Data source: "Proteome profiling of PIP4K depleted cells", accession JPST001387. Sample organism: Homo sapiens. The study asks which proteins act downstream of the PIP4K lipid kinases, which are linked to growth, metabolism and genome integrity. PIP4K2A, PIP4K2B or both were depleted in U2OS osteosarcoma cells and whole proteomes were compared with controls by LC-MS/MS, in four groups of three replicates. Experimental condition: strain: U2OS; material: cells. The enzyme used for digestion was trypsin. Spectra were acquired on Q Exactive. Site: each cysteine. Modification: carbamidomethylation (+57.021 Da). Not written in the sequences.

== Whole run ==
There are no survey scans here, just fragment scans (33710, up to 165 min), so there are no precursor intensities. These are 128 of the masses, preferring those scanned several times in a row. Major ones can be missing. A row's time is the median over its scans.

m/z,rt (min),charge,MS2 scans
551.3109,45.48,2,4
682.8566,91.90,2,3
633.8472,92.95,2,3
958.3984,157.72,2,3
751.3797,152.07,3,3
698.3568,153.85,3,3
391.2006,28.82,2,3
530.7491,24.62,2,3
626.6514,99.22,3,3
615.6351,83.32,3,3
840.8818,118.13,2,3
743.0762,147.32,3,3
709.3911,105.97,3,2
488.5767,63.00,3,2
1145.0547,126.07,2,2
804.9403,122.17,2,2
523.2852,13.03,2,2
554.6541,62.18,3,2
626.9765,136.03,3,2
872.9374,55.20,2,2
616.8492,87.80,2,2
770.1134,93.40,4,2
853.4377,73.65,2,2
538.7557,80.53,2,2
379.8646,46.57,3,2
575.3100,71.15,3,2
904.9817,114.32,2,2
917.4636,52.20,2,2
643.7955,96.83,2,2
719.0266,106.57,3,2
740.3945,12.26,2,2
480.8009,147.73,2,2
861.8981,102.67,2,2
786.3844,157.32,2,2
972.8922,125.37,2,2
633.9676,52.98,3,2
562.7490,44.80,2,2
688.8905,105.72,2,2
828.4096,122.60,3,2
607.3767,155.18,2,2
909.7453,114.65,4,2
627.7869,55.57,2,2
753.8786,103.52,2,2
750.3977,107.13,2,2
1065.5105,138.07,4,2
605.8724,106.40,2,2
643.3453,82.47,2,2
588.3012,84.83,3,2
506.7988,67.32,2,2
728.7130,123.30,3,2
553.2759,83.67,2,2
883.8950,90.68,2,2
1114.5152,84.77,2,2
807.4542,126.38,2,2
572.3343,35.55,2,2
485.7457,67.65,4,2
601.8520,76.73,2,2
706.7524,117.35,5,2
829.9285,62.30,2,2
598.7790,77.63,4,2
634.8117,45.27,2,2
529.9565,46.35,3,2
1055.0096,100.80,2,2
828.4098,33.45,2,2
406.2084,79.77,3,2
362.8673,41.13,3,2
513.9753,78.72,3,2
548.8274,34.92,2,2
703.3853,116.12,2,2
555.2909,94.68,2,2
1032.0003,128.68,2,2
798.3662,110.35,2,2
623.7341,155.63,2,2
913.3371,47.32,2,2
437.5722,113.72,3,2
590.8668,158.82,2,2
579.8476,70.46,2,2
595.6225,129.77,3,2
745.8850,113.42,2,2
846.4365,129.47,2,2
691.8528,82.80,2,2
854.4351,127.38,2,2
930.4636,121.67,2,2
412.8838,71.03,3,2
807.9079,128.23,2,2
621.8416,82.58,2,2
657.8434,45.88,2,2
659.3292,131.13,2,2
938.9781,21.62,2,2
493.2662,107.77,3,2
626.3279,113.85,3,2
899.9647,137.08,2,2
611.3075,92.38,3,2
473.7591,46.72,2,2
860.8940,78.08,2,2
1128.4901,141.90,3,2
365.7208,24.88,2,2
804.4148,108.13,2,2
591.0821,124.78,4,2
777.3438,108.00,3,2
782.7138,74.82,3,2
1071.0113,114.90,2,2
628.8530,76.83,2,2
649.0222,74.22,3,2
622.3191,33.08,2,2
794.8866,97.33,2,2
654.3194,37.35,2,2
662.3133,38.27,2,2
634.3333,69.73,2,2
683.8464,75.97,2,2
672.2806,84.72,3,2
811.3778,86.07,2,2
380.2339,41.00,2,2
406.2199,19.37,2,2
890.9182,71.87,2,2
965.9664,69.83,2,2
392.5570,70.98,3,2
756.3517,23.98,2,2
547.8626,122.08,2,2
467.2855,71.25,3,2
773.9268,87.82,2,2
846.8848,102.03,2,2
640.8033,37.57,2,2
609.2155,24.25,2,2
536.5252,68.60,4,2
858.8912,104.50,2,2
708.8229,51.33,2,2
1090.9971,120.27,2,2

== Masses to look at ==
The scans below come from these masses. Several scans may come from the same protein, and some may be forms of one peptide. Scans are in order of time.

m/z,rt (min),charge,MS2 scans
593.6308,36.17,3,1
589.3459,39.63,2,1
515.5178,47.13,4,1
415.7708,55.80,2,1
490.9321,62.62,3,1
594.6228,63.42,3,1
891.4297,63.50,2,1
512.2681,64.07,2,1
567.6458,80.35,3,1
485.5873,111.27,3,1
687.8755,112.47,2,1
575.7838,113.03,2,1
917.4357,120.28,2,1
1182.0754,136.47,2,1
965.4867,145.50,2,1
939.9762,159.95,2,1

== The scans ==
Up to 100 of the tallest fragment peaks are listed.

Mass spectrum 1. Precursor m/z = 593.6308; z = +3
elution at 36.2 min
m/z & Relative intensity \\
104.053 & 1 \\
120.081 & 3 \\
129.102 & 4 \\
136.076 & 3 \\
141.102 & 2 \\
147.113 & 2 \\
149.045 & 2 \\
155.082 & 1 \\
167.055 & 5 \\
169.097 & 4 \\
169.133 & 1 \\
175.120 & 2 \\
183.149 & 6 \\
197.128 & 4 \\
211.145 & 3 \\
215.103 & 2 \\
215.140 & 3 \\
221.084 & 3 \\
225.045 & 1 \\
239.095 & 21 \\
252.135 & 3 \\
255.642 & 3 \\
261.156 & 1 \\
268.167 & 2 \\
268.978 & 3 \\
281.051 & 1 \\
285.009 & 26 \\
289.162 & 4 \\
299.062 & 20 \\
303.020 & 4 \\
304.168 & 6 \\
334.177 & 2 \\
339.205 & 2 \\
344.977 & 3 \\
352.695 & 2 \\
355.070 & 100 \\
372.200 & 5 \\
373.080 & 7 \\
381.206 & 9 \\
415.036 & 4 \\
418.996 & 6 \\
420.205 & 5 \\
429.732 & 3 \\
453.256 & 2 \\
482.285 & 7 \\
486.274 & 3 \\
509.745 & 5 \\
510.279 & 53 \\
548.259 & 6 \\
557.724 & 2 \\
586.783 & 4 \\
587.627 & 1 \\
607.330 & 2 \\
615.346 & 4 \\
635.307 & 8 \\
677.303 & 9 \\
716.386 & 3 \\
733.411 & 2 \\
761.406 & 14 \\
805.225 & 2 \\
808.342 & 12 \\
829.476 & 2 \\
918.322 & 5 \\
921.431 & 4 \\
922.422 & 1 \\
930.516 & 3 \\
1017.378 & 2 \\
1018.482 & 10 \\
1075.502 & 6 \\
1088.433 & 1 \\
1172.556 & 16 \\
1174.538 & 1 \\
Best hit: R(+28.03)GGPGGPPGPLMEQMGGR
Assignment confidence: leaning, 80%
Protein: RNA-binding protein EWS (EWSR1, Q01844), if the peptide is right
Interpreted peaks: immonium M 104.05, int. GP 155.08, y1 175.12, int. PL-CO 183.15, int. PL 211.15, int. GPP 252.14, b6²⁺ 255.64, int. GPL 268.17, y3 289.16, b7²⁺ 304.17, b8²⁺ 352.70, b9-H2O²⁺ 372.20, b9²⁺ 381.21, y4 420.21, b10²⁺ 429.73, b5 453.26, a6 482.29, b11²⁺ 486.27, y9²⁺ 509.75, b6 510.28, y5 548.26, y11²⁺ 586.78, prec-H2O³⁺ 587.63, b7 607.33, y12²⁺ 635.31, y6 677.30, a9 733.41, b9 761.41, y7 808.34, y8 921.43, y9 1018.48, y10 1075.50, y11 1172.56

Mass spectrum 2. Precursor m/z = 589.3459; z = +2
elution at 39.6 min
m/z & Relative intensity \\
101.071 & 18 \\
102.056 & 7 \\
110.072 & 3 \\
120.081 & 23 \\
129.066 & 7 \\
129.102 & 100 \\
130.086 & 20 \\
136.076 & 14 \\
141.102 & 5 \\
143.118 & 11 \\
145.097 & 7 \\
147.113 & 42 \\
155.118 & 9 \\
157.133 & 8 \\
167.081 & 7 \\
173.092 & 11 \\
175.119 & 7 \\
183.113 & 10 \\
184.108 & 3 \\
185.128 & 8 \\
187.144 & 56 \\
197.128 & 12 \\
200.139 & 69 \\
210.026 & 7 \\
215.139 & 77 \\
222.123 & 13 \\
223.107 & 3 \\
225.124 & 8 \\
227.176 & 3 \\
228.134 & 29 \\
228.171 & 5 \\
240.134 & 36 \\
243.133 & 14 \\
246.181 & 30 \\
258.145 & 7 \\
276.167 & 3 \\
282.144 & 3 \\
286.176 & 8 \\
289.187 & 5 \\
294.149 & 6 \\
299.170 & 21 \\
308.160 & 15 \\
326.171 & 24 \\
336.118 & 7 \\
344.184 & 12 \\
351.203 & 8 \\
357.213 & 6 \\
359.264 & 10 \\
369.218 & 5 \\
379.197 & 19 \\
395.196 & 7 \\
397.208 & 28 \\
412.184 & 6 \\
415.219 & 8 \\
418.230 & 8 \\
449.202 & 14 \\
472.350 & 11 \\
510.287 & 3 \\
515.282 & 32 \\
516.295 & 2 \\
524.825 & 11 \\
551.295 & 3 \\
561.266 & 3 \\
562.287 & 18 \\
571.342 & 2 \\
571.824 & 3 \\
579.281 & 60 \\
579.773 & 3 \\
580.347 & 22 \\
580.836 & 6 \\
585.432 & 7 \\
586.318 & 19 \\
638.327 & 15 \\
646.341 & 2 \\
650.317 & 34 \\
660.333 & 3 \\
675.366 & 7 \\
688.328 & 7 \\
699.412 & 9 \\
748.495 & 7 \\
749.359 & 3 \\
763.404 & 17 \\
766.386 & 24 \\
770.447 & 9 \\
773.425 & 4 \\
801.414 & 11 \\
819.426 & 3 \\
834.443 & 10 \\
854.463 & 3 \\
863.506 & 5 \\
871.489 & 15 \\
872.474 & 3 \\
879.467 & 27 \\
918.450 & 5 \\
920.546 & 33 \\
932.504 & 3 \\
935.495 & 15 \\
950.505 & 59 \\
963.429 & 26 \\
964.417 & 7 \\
Best hit: EKGDYILIVK
Assignment confidence: confident, 99%
Protein: Filamin-C (FLNC, Q14315)
Interpreted peaks: a1 102.06, y1-H2O 129.10, y1-NH3 130.09, immonium Y 136.08, y1 147.11, y2-H2O 228.17, b2-H2O 240.13, y2 246.18, b2 258.15, int. GDY 336.12, y3 359.26, b4-H2O 412.18, int. GDYI 449.20, y4 472.35, b9²⁺ 516.30, y9²⁺ 524.83, prec-H2O²⁺ 580.35, prec-NH3²⁺ 580.84, y5 585.43, b6-H2O 688.33, y6 748.50, b7-H2O 801.41, b7 819.43, y8 920.55, b8 932.50

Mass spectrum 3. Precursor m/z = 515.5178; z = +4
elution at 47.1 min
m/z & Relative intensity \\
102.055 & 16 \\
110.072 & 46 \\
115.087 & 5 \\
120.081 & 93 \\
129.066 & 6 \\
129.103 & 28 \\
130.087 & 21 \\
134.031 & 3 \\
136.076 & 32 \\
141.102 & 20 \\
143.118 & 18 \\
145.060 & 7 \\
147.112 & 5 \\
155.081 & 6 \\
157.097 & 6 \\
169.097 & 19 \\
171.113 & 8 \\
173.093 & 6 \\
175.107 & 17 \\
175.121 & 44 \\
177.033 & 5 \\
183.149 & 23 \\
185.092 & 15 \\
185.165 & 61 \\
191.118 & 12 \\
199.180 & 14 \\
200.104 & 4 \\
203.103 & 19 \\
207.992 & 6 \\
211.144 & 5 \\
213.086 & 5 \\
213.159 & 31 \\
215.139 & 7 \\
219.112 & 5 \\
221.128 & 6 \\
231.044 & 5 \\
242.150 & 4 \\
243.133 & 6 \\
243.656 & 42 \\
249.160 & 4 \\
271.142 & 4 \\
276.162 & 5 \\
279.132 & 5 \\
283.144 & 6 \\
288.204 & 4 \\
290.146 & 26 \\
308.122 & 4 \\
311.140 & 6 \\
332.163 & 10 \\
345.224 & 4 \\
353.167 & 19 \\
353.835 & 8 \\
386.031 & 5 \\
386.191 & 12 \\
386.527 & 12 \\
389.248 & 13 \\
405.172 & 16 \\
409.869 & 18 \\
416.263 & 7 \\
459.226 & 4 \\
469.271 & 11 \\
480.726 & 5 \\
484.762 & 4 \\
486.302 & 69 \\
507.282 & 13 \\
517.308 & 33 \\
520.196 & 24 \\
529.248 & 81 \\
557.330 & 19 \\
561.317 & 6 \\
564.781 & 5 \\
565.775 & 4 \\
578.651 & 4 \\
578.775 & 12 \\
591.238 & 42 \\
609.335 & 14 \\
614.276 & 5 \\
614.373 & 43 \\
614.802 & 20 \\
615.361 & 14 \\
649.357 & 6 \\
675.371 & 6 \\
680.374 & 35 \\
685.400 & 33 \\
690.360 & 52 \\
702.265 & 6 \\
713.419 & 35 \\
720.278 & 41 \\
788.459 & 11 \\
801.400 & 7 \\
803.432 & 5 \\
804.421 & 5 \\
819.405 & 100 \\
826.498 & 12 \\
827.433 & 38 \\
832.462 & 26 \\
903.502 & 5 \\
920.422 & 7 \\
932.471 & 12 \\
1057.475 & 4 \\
Best hit: PAMEGPHTVHVAFAGAPITR
Assignment confidence: confident, 99%
Protein: Filamin-C (FLNC, Q14315)
Interpreted peaks: immonium E 102.06, immonium H 110.07, immonium F 120.08, a2 141.10, b2 169.10, y1 175.12, int. AGA 200.10, y4²⁺ 243.66, y2 276.16, b10³⁺ 353.17, b11³⁺ 386.19, b11³⁺ M+1 386.53, y3 389.25, b12³⁺ 409.87, y4-NH3 469.27, y4 486.30, b10²⁺ 529.25, y5 557.33, y11-H2O²⁺ 561.32, b11²⁺ 578.78, y6 614.37, y7 685.40, y8 832.46, y9 903.50, b9 920.42, b10 1057.48

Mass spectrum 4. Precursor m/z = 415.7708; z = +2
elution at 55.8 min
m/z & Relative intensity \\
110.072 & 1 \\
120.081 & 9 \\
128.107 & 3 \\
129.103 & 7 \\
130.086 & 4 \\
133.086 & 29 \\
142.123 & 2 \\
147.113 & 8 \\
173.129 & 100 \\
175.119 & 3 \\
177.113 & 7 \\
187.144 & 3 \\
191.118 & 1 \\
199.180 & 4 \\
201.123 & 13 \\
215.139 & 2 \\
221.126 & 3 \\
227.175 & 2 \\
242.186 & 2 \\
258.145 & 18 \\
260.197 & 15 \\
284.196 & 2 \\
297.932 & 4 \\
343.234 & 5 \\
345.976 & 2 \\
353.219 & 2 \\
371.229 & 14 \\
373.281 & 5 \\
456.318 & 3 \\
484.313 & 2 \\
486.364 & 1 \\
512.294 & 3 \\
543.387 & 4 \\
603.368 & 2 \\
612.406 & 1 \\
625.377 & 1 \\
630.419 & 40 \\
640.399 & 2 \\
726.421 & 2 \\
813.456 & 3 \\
Best hit: SLSGLILK
Assignment confidence: confident, 99%
Protein: Transportin-1 (TNPO1, Q92973) (or a close relative)
Interpreted peaks: y1-H2O 129.10, y1-NH3 130.09, y1 147.11, a2 173.13, int. LI-CO 199.18, b2 201.12, int. LI 227.18, y2-H2O 242.19, int. LSG 258.15, y2 260.20, int. GLI 284.20, int. LSGL 371.23, y3 373.28, y4 486.36, y5 543.39, y6-H2O 612.41, y6 630.42

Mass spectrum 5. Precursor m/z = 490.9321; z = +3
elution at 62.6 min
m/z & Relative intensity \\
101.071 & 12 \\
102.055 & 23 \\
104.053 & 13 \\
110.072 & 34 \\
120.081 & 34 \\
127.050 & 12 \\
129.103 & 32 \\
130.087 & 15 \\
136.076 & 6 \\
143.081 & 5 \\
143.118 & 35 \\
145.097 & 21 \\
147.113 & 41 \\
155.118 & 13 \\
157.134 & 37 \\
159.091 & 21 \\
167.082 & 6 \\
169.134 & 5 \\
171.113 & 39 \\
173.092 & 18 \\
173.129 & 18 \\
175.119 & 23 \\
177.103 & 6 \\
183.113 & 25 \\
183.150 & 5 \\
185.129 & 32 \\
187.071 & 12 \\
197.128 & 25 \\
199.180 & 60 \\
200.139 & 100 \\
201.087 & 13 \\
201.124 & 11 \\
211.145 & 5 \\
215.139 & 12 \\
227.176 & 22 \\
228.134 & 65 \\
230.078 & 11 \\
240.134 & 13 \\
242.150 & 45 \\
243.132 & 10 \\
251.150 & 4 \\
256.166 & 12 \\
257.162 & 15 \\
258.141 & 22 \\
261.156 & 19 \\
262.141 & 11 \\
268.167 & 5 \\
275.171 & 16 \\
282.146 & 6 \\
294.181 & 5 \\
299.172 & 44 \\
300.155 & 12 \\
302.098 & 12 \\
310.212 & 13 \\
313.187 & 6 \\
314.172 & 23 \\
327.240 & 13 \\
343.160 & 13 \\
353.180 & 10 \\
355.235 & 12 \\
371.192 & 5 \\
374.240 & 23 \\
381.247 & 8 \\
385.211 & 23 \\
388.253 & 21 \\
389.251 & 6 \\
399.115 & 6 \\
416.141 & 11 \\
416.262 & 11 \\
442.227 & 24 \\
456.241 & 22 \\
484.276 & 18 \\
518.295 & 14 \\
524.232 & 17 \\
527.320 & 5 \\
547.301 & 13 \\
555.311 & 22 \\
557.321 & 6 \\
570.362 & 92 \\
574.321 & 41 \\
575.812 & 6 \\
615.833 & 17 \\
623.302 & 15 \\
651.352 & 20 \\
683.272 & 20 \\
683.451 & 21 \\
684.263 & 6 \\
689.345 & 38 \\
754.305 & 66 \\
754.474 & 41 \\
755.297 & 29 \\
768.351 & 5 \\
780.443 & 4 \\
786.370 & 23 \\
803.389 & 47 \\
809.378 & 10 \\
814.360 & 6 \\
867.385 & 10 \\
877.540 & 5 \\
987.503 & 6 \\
Best hit: VAAIEALNDGELQK
Assignment confidence: confident, 99%
Protein: Hsc70-interacting protein (ST13, P50502) (or a close relative)
Interpreted peaks: immonium Q 101.07, immonium E 102.06, y1-H2O 129.10, y1-NH3 130.09, a2 143.12, y1 147.11, b2 171.11, b3 242.15, int. AAI 256.17, y2-H2O 257.16, y2-NH3 258.14, y2 275.17, int. GEL-H2O 282.15, int. ALN 299.17, int. GEL 300.16, int. DGE 302.10, int. AIE 314.17, a4 327.24, int. LND 343.16, int. ELQ-H2O 353.18, b4 355.24, int. ELQ 371.19, int. AAIE 385.21, y3 388.25, int. NDGE 416.14, b5 484.28, a6 527.32, b6 555.31, y5 574.32, y6 689.35, y7 803.39, y9 987.50

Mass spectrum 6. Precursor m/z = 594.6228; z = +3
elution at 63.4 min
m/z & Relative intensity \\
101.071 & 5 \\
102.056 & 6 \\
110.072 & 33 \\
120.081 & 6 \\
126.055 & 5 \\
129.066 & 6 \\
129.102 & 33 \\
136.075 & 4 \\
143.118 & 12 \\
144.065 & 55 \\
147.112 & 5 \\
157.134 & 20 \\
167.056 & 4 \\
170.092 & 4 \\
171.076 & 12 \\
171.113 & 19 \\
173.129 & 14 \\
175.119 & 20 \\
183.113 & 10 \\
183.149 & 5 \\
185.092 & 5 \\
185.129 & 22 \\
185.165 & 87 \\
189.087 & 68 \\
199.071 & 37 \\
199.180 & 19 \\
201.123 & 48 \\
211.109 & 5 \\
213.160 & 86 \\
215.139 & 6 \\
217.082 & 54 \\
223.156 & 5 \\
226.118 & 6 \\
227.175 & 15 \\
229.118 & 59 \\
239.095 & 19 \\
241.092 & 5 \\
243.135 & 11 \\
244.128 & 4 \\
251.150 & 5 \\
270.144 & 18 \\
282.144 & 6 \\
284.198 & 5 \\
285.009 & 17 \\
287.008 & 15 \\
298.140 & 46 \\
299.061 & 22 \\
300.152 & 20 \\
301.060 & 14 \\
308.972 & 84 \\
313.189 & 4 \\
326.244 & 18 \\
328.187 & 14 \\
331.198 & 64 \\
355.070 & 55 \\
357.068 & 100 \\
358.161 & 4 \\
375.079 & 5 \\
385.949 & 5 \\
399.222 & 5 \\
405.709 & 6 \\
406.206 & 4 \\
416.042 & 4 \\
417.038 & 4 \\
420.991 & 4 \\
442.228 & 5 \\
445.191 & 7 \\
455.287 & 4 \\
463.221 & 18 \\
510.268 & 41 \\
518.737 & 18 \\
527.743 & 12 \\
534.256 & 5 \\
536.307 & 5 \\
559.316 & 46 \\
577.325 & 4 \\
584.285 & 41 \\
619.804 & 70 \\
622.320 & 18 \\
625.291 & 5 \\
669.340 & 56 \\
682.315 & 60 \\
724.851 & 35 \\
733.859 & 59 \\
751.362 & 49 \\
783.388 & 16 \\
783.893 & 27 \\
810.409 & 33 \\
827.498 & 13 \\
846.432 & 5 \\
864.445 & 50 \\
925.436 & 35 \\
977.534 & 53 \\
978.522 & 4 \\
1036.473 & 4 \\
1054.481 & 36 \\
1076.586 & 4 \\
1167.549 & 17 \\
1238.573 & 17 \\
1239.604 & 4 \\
Best hit: DTVEVALEDKGDSTFR
Assignment confidence: confident, 99%
Protein: Filamin-C (FLNC, Q14315)
Interpreted peaks: immonium E 102.06, immonium F 120.08, y1 175.12, a2 189.09, b2-H2O 199.07, b2 217.08, int. VAL 284.20, b3-H2O 298.14, int. VEV 328.19, int. LED 358.16, int. VEVA 399.22, y7²⁺ 405.71, y3-NH3 406.21, b4 445.19, y8²⁺ 463.22, y4 510.27, y9-H2O²⁺ 518.74, y9²⁺ 527.74, y10²⁺ 584.29, y11²⁺ 619.80, y5 625.29, y12²⁺ 669.34, y6 682.32, y13-H2O²⁺ 724.85, y13²⁺ 733.86, y14²⁺ 783.39, y14²⁺ M+1 783.89, y7 810.41, y8 925.44, y9-H2O 1036.47, y9 1054.48

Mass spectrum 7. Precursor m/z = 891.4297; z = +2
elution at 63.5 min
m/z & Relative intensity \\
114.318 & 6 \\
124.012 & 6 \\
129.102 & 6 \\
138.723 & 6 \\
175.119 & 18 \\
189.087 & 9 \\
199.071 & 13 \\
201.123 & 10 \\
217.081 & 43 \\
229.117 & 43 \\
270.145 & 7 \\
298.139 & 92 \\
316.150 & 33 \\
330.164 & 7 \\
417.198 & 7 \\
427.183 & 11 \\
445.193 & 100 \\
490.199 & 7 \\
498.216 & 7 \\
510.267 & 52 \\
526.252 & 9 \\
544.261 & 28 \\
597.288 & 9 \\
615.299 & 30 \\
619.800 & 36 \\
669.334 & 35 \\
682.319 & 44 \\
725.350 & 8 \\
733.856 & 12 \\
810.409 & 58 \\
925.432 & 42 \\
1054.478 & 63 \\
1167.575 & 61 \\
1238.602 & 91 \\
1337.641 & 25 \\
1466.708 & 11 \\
Same neutral mass as scan 6, in a different charge state and at about the same time. Recurring here: that scan's y4, y6, y7, y8, y9, y11²⁺, y12²⁺ and y13²⁺.
Best hit: DTVEVALEDKGDSTFR
Assignment confidence: confident, 99%
Protein: Filamin-C (FLNC, Q14315)
Interpreted peaks: y1 175.12, a2 189.09, b2-H2O 199.07, int. TV 201.12, b2 217.08, int. VE 229.12, b3-H2O 298.14, b3 316.15, int. TVE 330.16, a4 417.20, b4-H2O 427.18, b4 445.19, y4 510.27, b5-H2O 526.25, b5 544.26, b6-H2O 597.29, b6 615.30, y11²⁺ 619.80, y12²⁺ 669.33, y6 682.32, y13-NH3²⁺ 725.35, y13²⁺ 733.86, y7 810.41, y8 925.43, y9 1054.48, y10 1167.58, y11 1238.60, y13 1466.71

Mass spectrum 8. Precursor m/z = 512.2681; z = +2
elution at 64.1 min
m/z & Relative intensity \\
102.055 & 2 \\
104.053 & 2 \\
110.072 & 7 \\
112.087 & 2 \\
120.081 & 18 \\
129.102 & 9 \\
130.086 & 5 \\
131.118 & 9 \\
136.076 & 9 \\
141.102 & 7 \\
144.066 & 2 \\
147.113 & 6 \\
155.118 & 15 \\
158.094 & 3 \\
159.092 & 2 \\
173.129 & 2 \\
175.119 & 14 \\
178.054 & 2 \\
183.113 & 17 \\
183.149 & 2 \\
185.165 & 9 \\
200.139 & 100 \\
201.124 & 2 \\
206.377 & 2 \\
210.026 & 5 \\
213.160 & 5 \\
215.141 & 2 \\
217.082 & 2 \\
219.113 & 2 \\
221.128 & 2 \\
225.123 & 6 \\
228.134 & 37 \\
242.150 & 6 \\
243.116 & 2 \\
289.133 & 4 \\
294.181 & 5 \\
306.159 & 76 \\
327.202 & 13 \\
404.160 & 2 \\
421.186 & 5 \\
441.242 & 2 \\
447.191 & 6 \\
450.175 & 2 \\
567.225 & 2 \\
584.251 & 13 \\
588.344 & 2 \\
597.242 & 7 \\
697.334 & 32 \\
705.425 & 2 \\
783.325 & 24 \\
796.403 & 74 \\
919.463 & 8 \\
Best hit: NIVLYDMR
Assignment confidence: confident, 99%
Protein: DDB1- and CUL4-associated factor 13 (DCAF13, Q9NV06)
Interpreted peaks: immonium M 104.05, immonium R-NH3 112.09, immonium Y 136.08, y1-NH3 158.09, y1 175.12, int. IV-CO 185.17, a2 200.14, int. IV 213.16, b2 228.13, y2-NH3 289.13, y2 306.16, b3 327.20, y3-NH3 404.16, y3 421.19, y4-NH3 567.23, y4 584.25, y5 697.33, y6 796.40

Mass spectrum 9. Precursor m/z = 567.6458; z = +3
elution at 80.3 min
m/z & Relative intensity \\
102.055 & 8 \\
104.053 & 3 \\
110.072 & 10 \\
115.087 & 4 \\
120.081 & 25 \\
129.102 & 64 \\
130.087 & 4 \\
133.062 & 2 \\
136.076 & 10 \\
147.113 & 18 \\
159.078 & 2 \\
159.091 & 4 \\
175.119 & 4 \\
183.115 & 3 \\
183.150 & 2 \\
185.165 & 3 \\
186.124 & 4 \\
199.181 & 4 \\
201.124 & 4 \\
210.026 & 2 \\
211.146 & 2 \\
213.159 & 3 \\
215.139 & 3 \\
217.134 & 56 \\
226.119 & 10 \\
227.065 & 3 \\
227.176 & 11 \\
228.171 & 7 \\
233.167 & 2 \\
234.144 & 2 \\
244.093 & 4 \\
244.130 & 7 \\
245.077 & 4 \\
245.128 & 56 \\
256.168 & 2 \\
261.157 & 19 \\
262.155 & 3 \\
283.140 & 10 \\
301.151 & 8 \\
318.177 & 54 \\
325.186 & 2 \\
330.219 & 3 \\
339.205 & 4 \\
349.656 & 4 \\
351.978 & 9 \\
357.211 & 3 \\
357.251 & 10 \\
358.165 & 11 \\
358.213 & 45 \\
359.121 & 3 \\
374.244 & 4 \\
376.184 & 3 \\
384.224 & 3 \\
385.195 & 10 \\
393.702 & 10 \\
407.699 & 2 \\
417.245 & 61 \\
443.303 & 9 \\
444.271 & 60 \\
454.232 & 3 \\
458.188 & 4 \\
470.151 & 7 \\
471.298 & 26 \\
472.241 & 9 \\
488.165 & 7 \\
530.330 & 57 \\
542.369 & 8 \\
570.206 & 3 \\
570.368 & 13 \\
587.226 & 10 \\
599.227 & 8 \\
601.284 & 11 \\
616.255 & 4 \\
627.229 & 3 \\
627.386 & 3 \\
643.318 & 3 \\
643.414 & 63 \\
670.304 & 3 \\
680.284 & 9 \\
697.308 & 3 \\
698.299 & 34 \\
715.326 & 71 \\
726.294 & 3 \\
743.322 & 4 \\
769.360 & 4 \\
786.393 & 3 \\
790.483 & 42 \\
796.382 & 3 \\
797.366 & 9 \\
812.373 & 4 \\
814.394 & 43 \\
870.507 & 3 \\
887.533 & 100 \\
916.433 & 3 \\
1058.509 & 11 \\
Best hit: VKEDENVPFLLVGNK
Assignment confidence: confident, 99%
Protein: Ras-related protein Ral-A (RALA, P11233)
Interpreted peaks: immonium E 102.06, immonium F 120.08, y1-H2O 129.10, y1-NH3 130.09, y1 147.11, int. LV-CO 185.17, int. LL-CO 199.18, b2-NH3 211.15, int. LV 213.16, int. PF-CO 217.13, int. ED-H2O 227.07, int. LL 227.18, b2 228.17, int. EN 244.09, y2-NH3 244.13, int. ED 245.08, int. PF 245.13, y2 261.16, y3 318.18, b3-H2O 339.21, b6-NH3²⁺ 349.66, b3 357.21, b6²⁺ 358.17, int. PFL 358.21, int. DEN 359.12, int. FLL 374.24, int. LVGN 384.22, b7²⁺ 407.70, y4 417.25, y8²⁺ 444.27, b4-H2O 454.23, int. DENV 458.19, int. PFLL 471.30, b4 472.24, int. EDEN 488.17, y5 530.33, int. PFLLV 570.37, b5 601.28, int. PFLLVG 627.39, y6 643.41, b6-NH3 698.30, b6 715.33, y7 790.48, b7-H2O 796.38, b7-NH3 797.37, b7 814.39, y8-NH3 870.51, y8 887.53, b9 1058.51

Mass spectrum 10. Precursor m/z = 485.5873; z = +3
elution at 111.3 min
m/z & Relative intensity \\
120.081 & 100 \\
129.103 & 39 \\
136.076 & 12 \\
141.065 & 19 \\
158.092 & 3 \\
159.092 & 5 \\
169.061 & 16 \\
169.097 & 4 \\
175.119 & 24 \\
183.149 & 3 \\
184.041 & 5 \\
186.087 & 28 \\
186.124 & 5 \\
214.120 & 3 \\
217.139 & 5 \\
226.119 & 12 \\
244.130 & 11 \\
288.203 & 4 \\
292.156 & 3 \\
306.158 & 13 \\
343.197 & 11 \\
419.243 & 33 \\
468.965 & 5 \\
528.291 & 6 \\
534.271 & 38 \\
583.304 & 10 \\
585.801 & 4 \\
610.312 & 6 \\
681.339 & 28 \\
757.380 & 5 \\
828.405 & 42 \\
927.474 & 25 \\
Best hit: ANVDKVFFDLMR
Assignment confidence: confident, 99%
Protein: Ras-related protein Ral-A (RALA, P11233) (or a close relative)
Interpreted peaks: immonium F 120.08, a2 158.09, b2-NH3 169.06, y1 175.12, b2 186.09, int. NV-CO 186.12, int. NV 214.12, int. DK 244.13, y2 306.16, int. VDK 343.20, y3 419.24, y8²⁺ 528.29, y4 534.27, y9²⁺ 585.80, b6-NH3 610.31, y5 681.34, b7-NH3 757.38, y6 828.41, y7 927.47

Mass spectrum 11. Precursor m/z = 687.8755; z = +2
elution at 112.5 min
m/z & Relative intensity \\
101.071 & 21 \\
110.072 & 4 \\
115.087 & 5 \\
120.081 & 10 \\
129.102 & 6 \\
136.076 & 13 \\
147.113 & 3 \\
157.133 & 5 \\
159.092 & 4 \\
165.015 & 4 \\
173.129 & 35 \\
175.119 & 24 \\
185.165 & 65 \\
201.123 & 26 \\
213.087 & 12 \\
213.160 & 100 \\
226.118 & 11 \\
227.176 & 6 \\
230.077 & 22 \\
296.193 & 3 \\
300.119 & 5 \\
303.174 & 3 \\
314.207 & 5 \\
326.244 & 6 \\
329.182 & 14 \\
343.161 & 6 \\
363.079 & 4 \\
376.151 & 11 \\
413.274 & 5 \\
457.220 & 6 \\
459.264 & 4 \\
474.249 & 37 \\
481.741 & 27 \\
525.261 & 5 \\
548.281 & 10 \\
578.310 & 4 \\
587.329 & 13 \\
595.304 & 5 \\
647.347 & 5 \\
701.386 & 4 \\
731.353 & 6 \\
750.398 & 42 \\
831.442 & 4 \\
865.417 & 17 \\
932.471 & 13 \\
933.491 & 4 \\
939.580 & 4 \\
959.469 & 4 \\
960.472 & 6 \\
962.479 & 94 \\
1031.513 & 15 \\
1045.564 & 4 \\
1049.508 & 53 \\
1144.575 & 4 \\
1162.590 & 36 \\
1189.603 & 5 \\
Best hit: VLLSPDYLPAMR
Assignment confidence: confident, 99%
Protein: E3 ubiquitin-protein ligase HUWE1 (HUWE1, Q7Z6Z7)
Interpreted peaks: immonium Y 136.08, int. LS-CO 173.13, y1 175.12, a2 185.17, int. LS 201.12, int. PD 213.09, b2 213.16, int. LL 227.18, int. SPD 300.12, int. LLS 314.21, b3 326.24, int. PDY 376.15, b4 413.27, y4-NH3 457.22, y4 474.25, y8²⁺ 481.74, y9²⁺ 525.26, y5 587.33, y6 750.40, y7 865.42, y8 962.48, y9 1049.51, y10-H2O 1144.58, y10 1162.59

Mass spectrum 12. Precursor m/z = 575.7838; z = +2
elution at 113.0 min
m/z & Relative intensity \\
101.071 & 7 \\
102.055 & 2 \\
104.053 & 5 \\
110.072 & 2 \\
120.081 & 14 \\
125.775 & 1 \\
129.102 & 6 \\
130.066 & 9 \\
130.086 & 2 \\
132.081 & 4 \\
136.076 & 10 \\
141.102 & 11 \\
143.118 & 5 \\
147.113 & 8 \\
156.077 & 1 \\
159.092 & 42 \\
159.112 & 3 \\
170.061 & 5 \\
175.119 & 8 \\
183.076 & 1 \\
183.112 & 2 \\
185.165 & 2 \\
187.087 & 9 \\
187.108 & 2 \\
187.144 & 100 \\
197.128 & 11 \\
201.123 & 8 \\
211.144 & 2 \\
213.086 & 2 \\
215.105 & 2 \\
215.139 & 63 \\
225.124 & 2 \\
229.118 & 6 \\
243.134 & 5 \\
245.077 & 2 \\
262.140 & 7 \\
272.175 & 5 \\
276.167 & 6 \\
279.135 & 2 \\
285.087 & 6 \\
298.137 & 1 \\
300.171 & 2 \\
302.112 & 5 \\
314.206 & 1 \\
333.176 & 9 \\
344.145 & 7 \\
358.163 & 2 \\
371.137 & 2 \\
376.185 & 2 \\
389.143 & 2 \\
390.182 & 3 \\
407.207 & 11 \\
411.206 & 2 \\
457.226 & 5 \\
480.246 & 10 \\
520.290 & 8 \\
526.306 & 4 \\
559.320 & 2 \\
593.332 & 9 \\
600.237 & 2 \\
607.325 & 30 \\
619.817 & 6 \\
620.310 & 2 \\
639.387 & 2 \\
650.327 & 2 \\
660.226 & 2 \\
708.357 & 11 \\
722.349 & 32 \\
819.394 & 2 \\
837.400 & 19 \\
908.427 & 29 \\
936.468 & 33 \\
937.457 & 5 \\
Best hit: ELWDSIMTR
Assignment confidence: confident, 99%
Protein: Spliceosome associated factor 3, U4/U6 recycling protein (SART3, Q15020)
Interpreted peaks: a1 102.06, immonium M 104.05, immonium W 159.09, y1 175.12, a2 215.14, b2-H2O 225.12, b2 243.13, y2 276.17, int. WDS-H2O 371.14, int. WDS 389.14, y3-NH3 390.18, y3 407.21, b3-H2O 411.21, y4 520.29, y5 607.33, y6 722.35, y7 908.43
Likely interfering peptide: TLVEDLFADK (2+, m/z 575.80): y1 147.11, y2 262.14, b3 314.21, y3 333.18, y4 480.25, y5 593.33, y6 708.36, y7 837.40, y8 936.47

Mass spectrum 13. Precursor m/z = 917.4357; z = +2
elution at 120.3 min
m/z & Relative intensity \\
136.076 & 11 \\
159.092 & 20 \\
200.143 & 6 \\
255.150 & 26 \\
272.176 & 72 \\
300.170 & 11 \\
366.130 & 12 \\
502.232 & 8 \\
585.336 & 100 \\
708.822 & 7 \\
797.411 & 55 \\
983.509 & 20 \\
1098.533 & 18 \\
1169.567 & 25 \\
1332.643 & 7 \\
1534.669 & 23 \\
Best hit: WISDYADSVPDPEALR
Assignment confidence: fairly confident, 90%
Protein: Ribosomal RNA-processing protein 7 homolog A (RRP7A, Q9Y3A4)
Interpreted peaks: immonium Y 136.08, immonium W 159.09, a2 272.18, b2 300.17, int. SDY 366.13, b4 502.23, y5 585.34, y7 797.41, y9 983.51, y10 1098.53, y11 1169.57, y12 1332.64

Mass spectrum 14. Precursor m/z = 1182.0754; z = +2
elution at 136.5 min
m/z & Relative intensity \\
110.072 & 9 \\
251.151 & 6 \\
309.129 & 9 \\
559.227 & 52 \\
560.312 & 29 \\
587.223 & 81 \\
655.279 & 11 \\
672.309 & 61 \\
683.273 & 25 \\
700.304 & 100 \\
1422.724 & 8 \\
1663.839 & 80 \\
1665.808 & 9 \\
Best hit: YDGNHIPGSPLQFYVDAINSR
Assignment confidence: tentative, 60%
Protein: Filamin-C (FLNC, Q14315), if the peptide is right
Interpreted peaks: immonium H 110.07, int. HI 251.15, int. GNH 309.13, a5 559.23, y5 560.31, b5 587.22, a6 672.31, b6-NH3 683.27, b6 700.30, y12 1422.72, y15 1663.84

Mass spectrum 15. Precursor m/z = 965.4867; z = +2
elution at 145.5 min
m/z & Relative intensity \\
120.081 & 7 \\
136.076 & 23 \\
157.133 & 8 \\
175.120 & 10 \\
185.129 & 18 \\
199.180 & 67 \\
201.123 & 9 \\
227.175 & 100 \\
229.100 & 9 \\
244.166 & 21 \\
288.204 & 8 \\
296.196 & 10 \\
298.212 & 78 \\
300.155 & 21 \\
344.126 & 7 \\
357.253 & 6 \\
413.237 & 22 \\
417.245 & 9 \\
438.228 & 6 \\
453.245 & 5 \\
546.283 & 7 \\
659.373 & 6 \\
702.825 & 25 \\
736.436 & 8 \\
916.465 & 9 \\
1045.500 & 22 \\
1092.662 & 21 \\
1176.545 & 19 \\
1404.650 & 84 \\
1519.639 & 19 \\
Best hit: LLALDPMMEQEIEEIR
Assignment confidence: confident, 99%
Protein: Serine/threonine-protein kinase 4 (STK4, Q13043)
Interpreted peaks: int. LA-CO 157.13, y1 175.12, int. LA 185.13, a2 199.18, b2 227.18, int. PM 229.10, y2 288.20, b3 298.21, int. ALD 300.16, int. DPM 344.13, int. LALD 413.24, y3 417.25, y4 546.28, y5 659.37, y11²⁺ 702.83, y7 916.47, y8 1045.50, y9 1176.55, y11 1404.65

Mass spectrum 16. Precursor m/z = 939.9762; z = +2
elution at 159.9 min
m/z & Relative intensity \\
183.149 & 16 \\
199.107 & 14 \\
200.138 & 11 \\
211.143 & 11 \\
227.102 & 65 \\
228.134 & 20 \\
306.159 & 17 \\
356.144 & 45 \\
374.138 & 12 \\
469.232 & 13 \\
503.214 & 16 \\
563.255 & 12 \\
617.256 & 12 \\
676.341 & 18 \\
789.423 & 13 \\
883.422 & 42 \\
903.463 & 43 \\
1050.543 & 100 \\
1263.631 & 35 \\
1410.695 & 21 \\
Best hit: IPEEFNVFNLIQEMR
Assignment confidence: confident, 99%
Protein: Tyrosine-protein phosphatase non-receptor type 12 (PTPN12, Q05209)
Interpreted peaks: a2 183.15, int. PE-CO 199.11, int. NL-CO 200.14, b2 211.14, int. PE 227.10, int. NL 228.13, y2 306.16, int. PEE 356.14, b4 469.23, int. PEEF 503.21, y4 563.26, int. PEEFN 617.26, y5 676.34, y6 789.42, y14²⁺ 883.42, y7 903.46, y8 1050.54, y10 1263.63, y11 1410.70

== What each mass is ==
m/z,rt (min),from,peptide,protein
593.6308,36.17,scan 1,R(+28.03)GGPGGPPGPLMEQMGGR (uncertain),"EWSR1, if the peptide is right"
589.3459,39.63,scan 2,EKGDYILIVK,FLNC
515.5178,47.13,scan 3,PAMEGPHTVHVAFAGAPITR,FLNC
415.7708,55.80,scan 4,SLSGLILK,TNPO1 (or a close relative)
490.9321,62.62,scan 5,VAAIEALNDGELQK,ST13 (or a close relative)
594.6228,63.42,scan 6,DTVEVALEDKGDSTFR,FLNC
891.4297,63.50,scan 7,DTVEVALEDKGDSTFR,FLNC
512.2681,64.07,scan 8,NIVLYDMR,DCAF13
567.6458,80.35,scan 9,VKEDENVPFLLVGNK,RALA
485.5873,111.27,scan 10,ANVDKVFFDLMR,RALA (or a close relative)
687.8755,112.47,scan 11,VLLSPDYLPAMR,HUWE1
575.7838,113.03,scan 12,ELWDSIMTR,SART3
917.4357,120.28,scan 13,WISDYADSVPDPEALR,RRP7A
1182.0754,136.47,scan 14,YDGNHIPGSPLQFYVDAINSR (uncertain),"FLNC, if the peptide is right"
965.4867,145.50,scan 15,LLALDPMMEQEIEEIR,STK4
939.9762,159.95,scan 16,IPEEFNVFNLIQEMR,PTPN12

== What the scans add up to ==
- Scans 2, 3, 6 and 7: 3 peptides of Filamin-C (FLNC, Q14315). These scans cover residues 422-437, 442-461 and 2700-2709 of its 2725 residues. Scan 14 may belong here too.
- Scans 9 and 10: 2 peptides of Ras-related protein Ral-A (RALA, P11233). These scans cover residues 114-128 and 162-173 of its 206 residues. 1 of the peptides could also come from a close relative.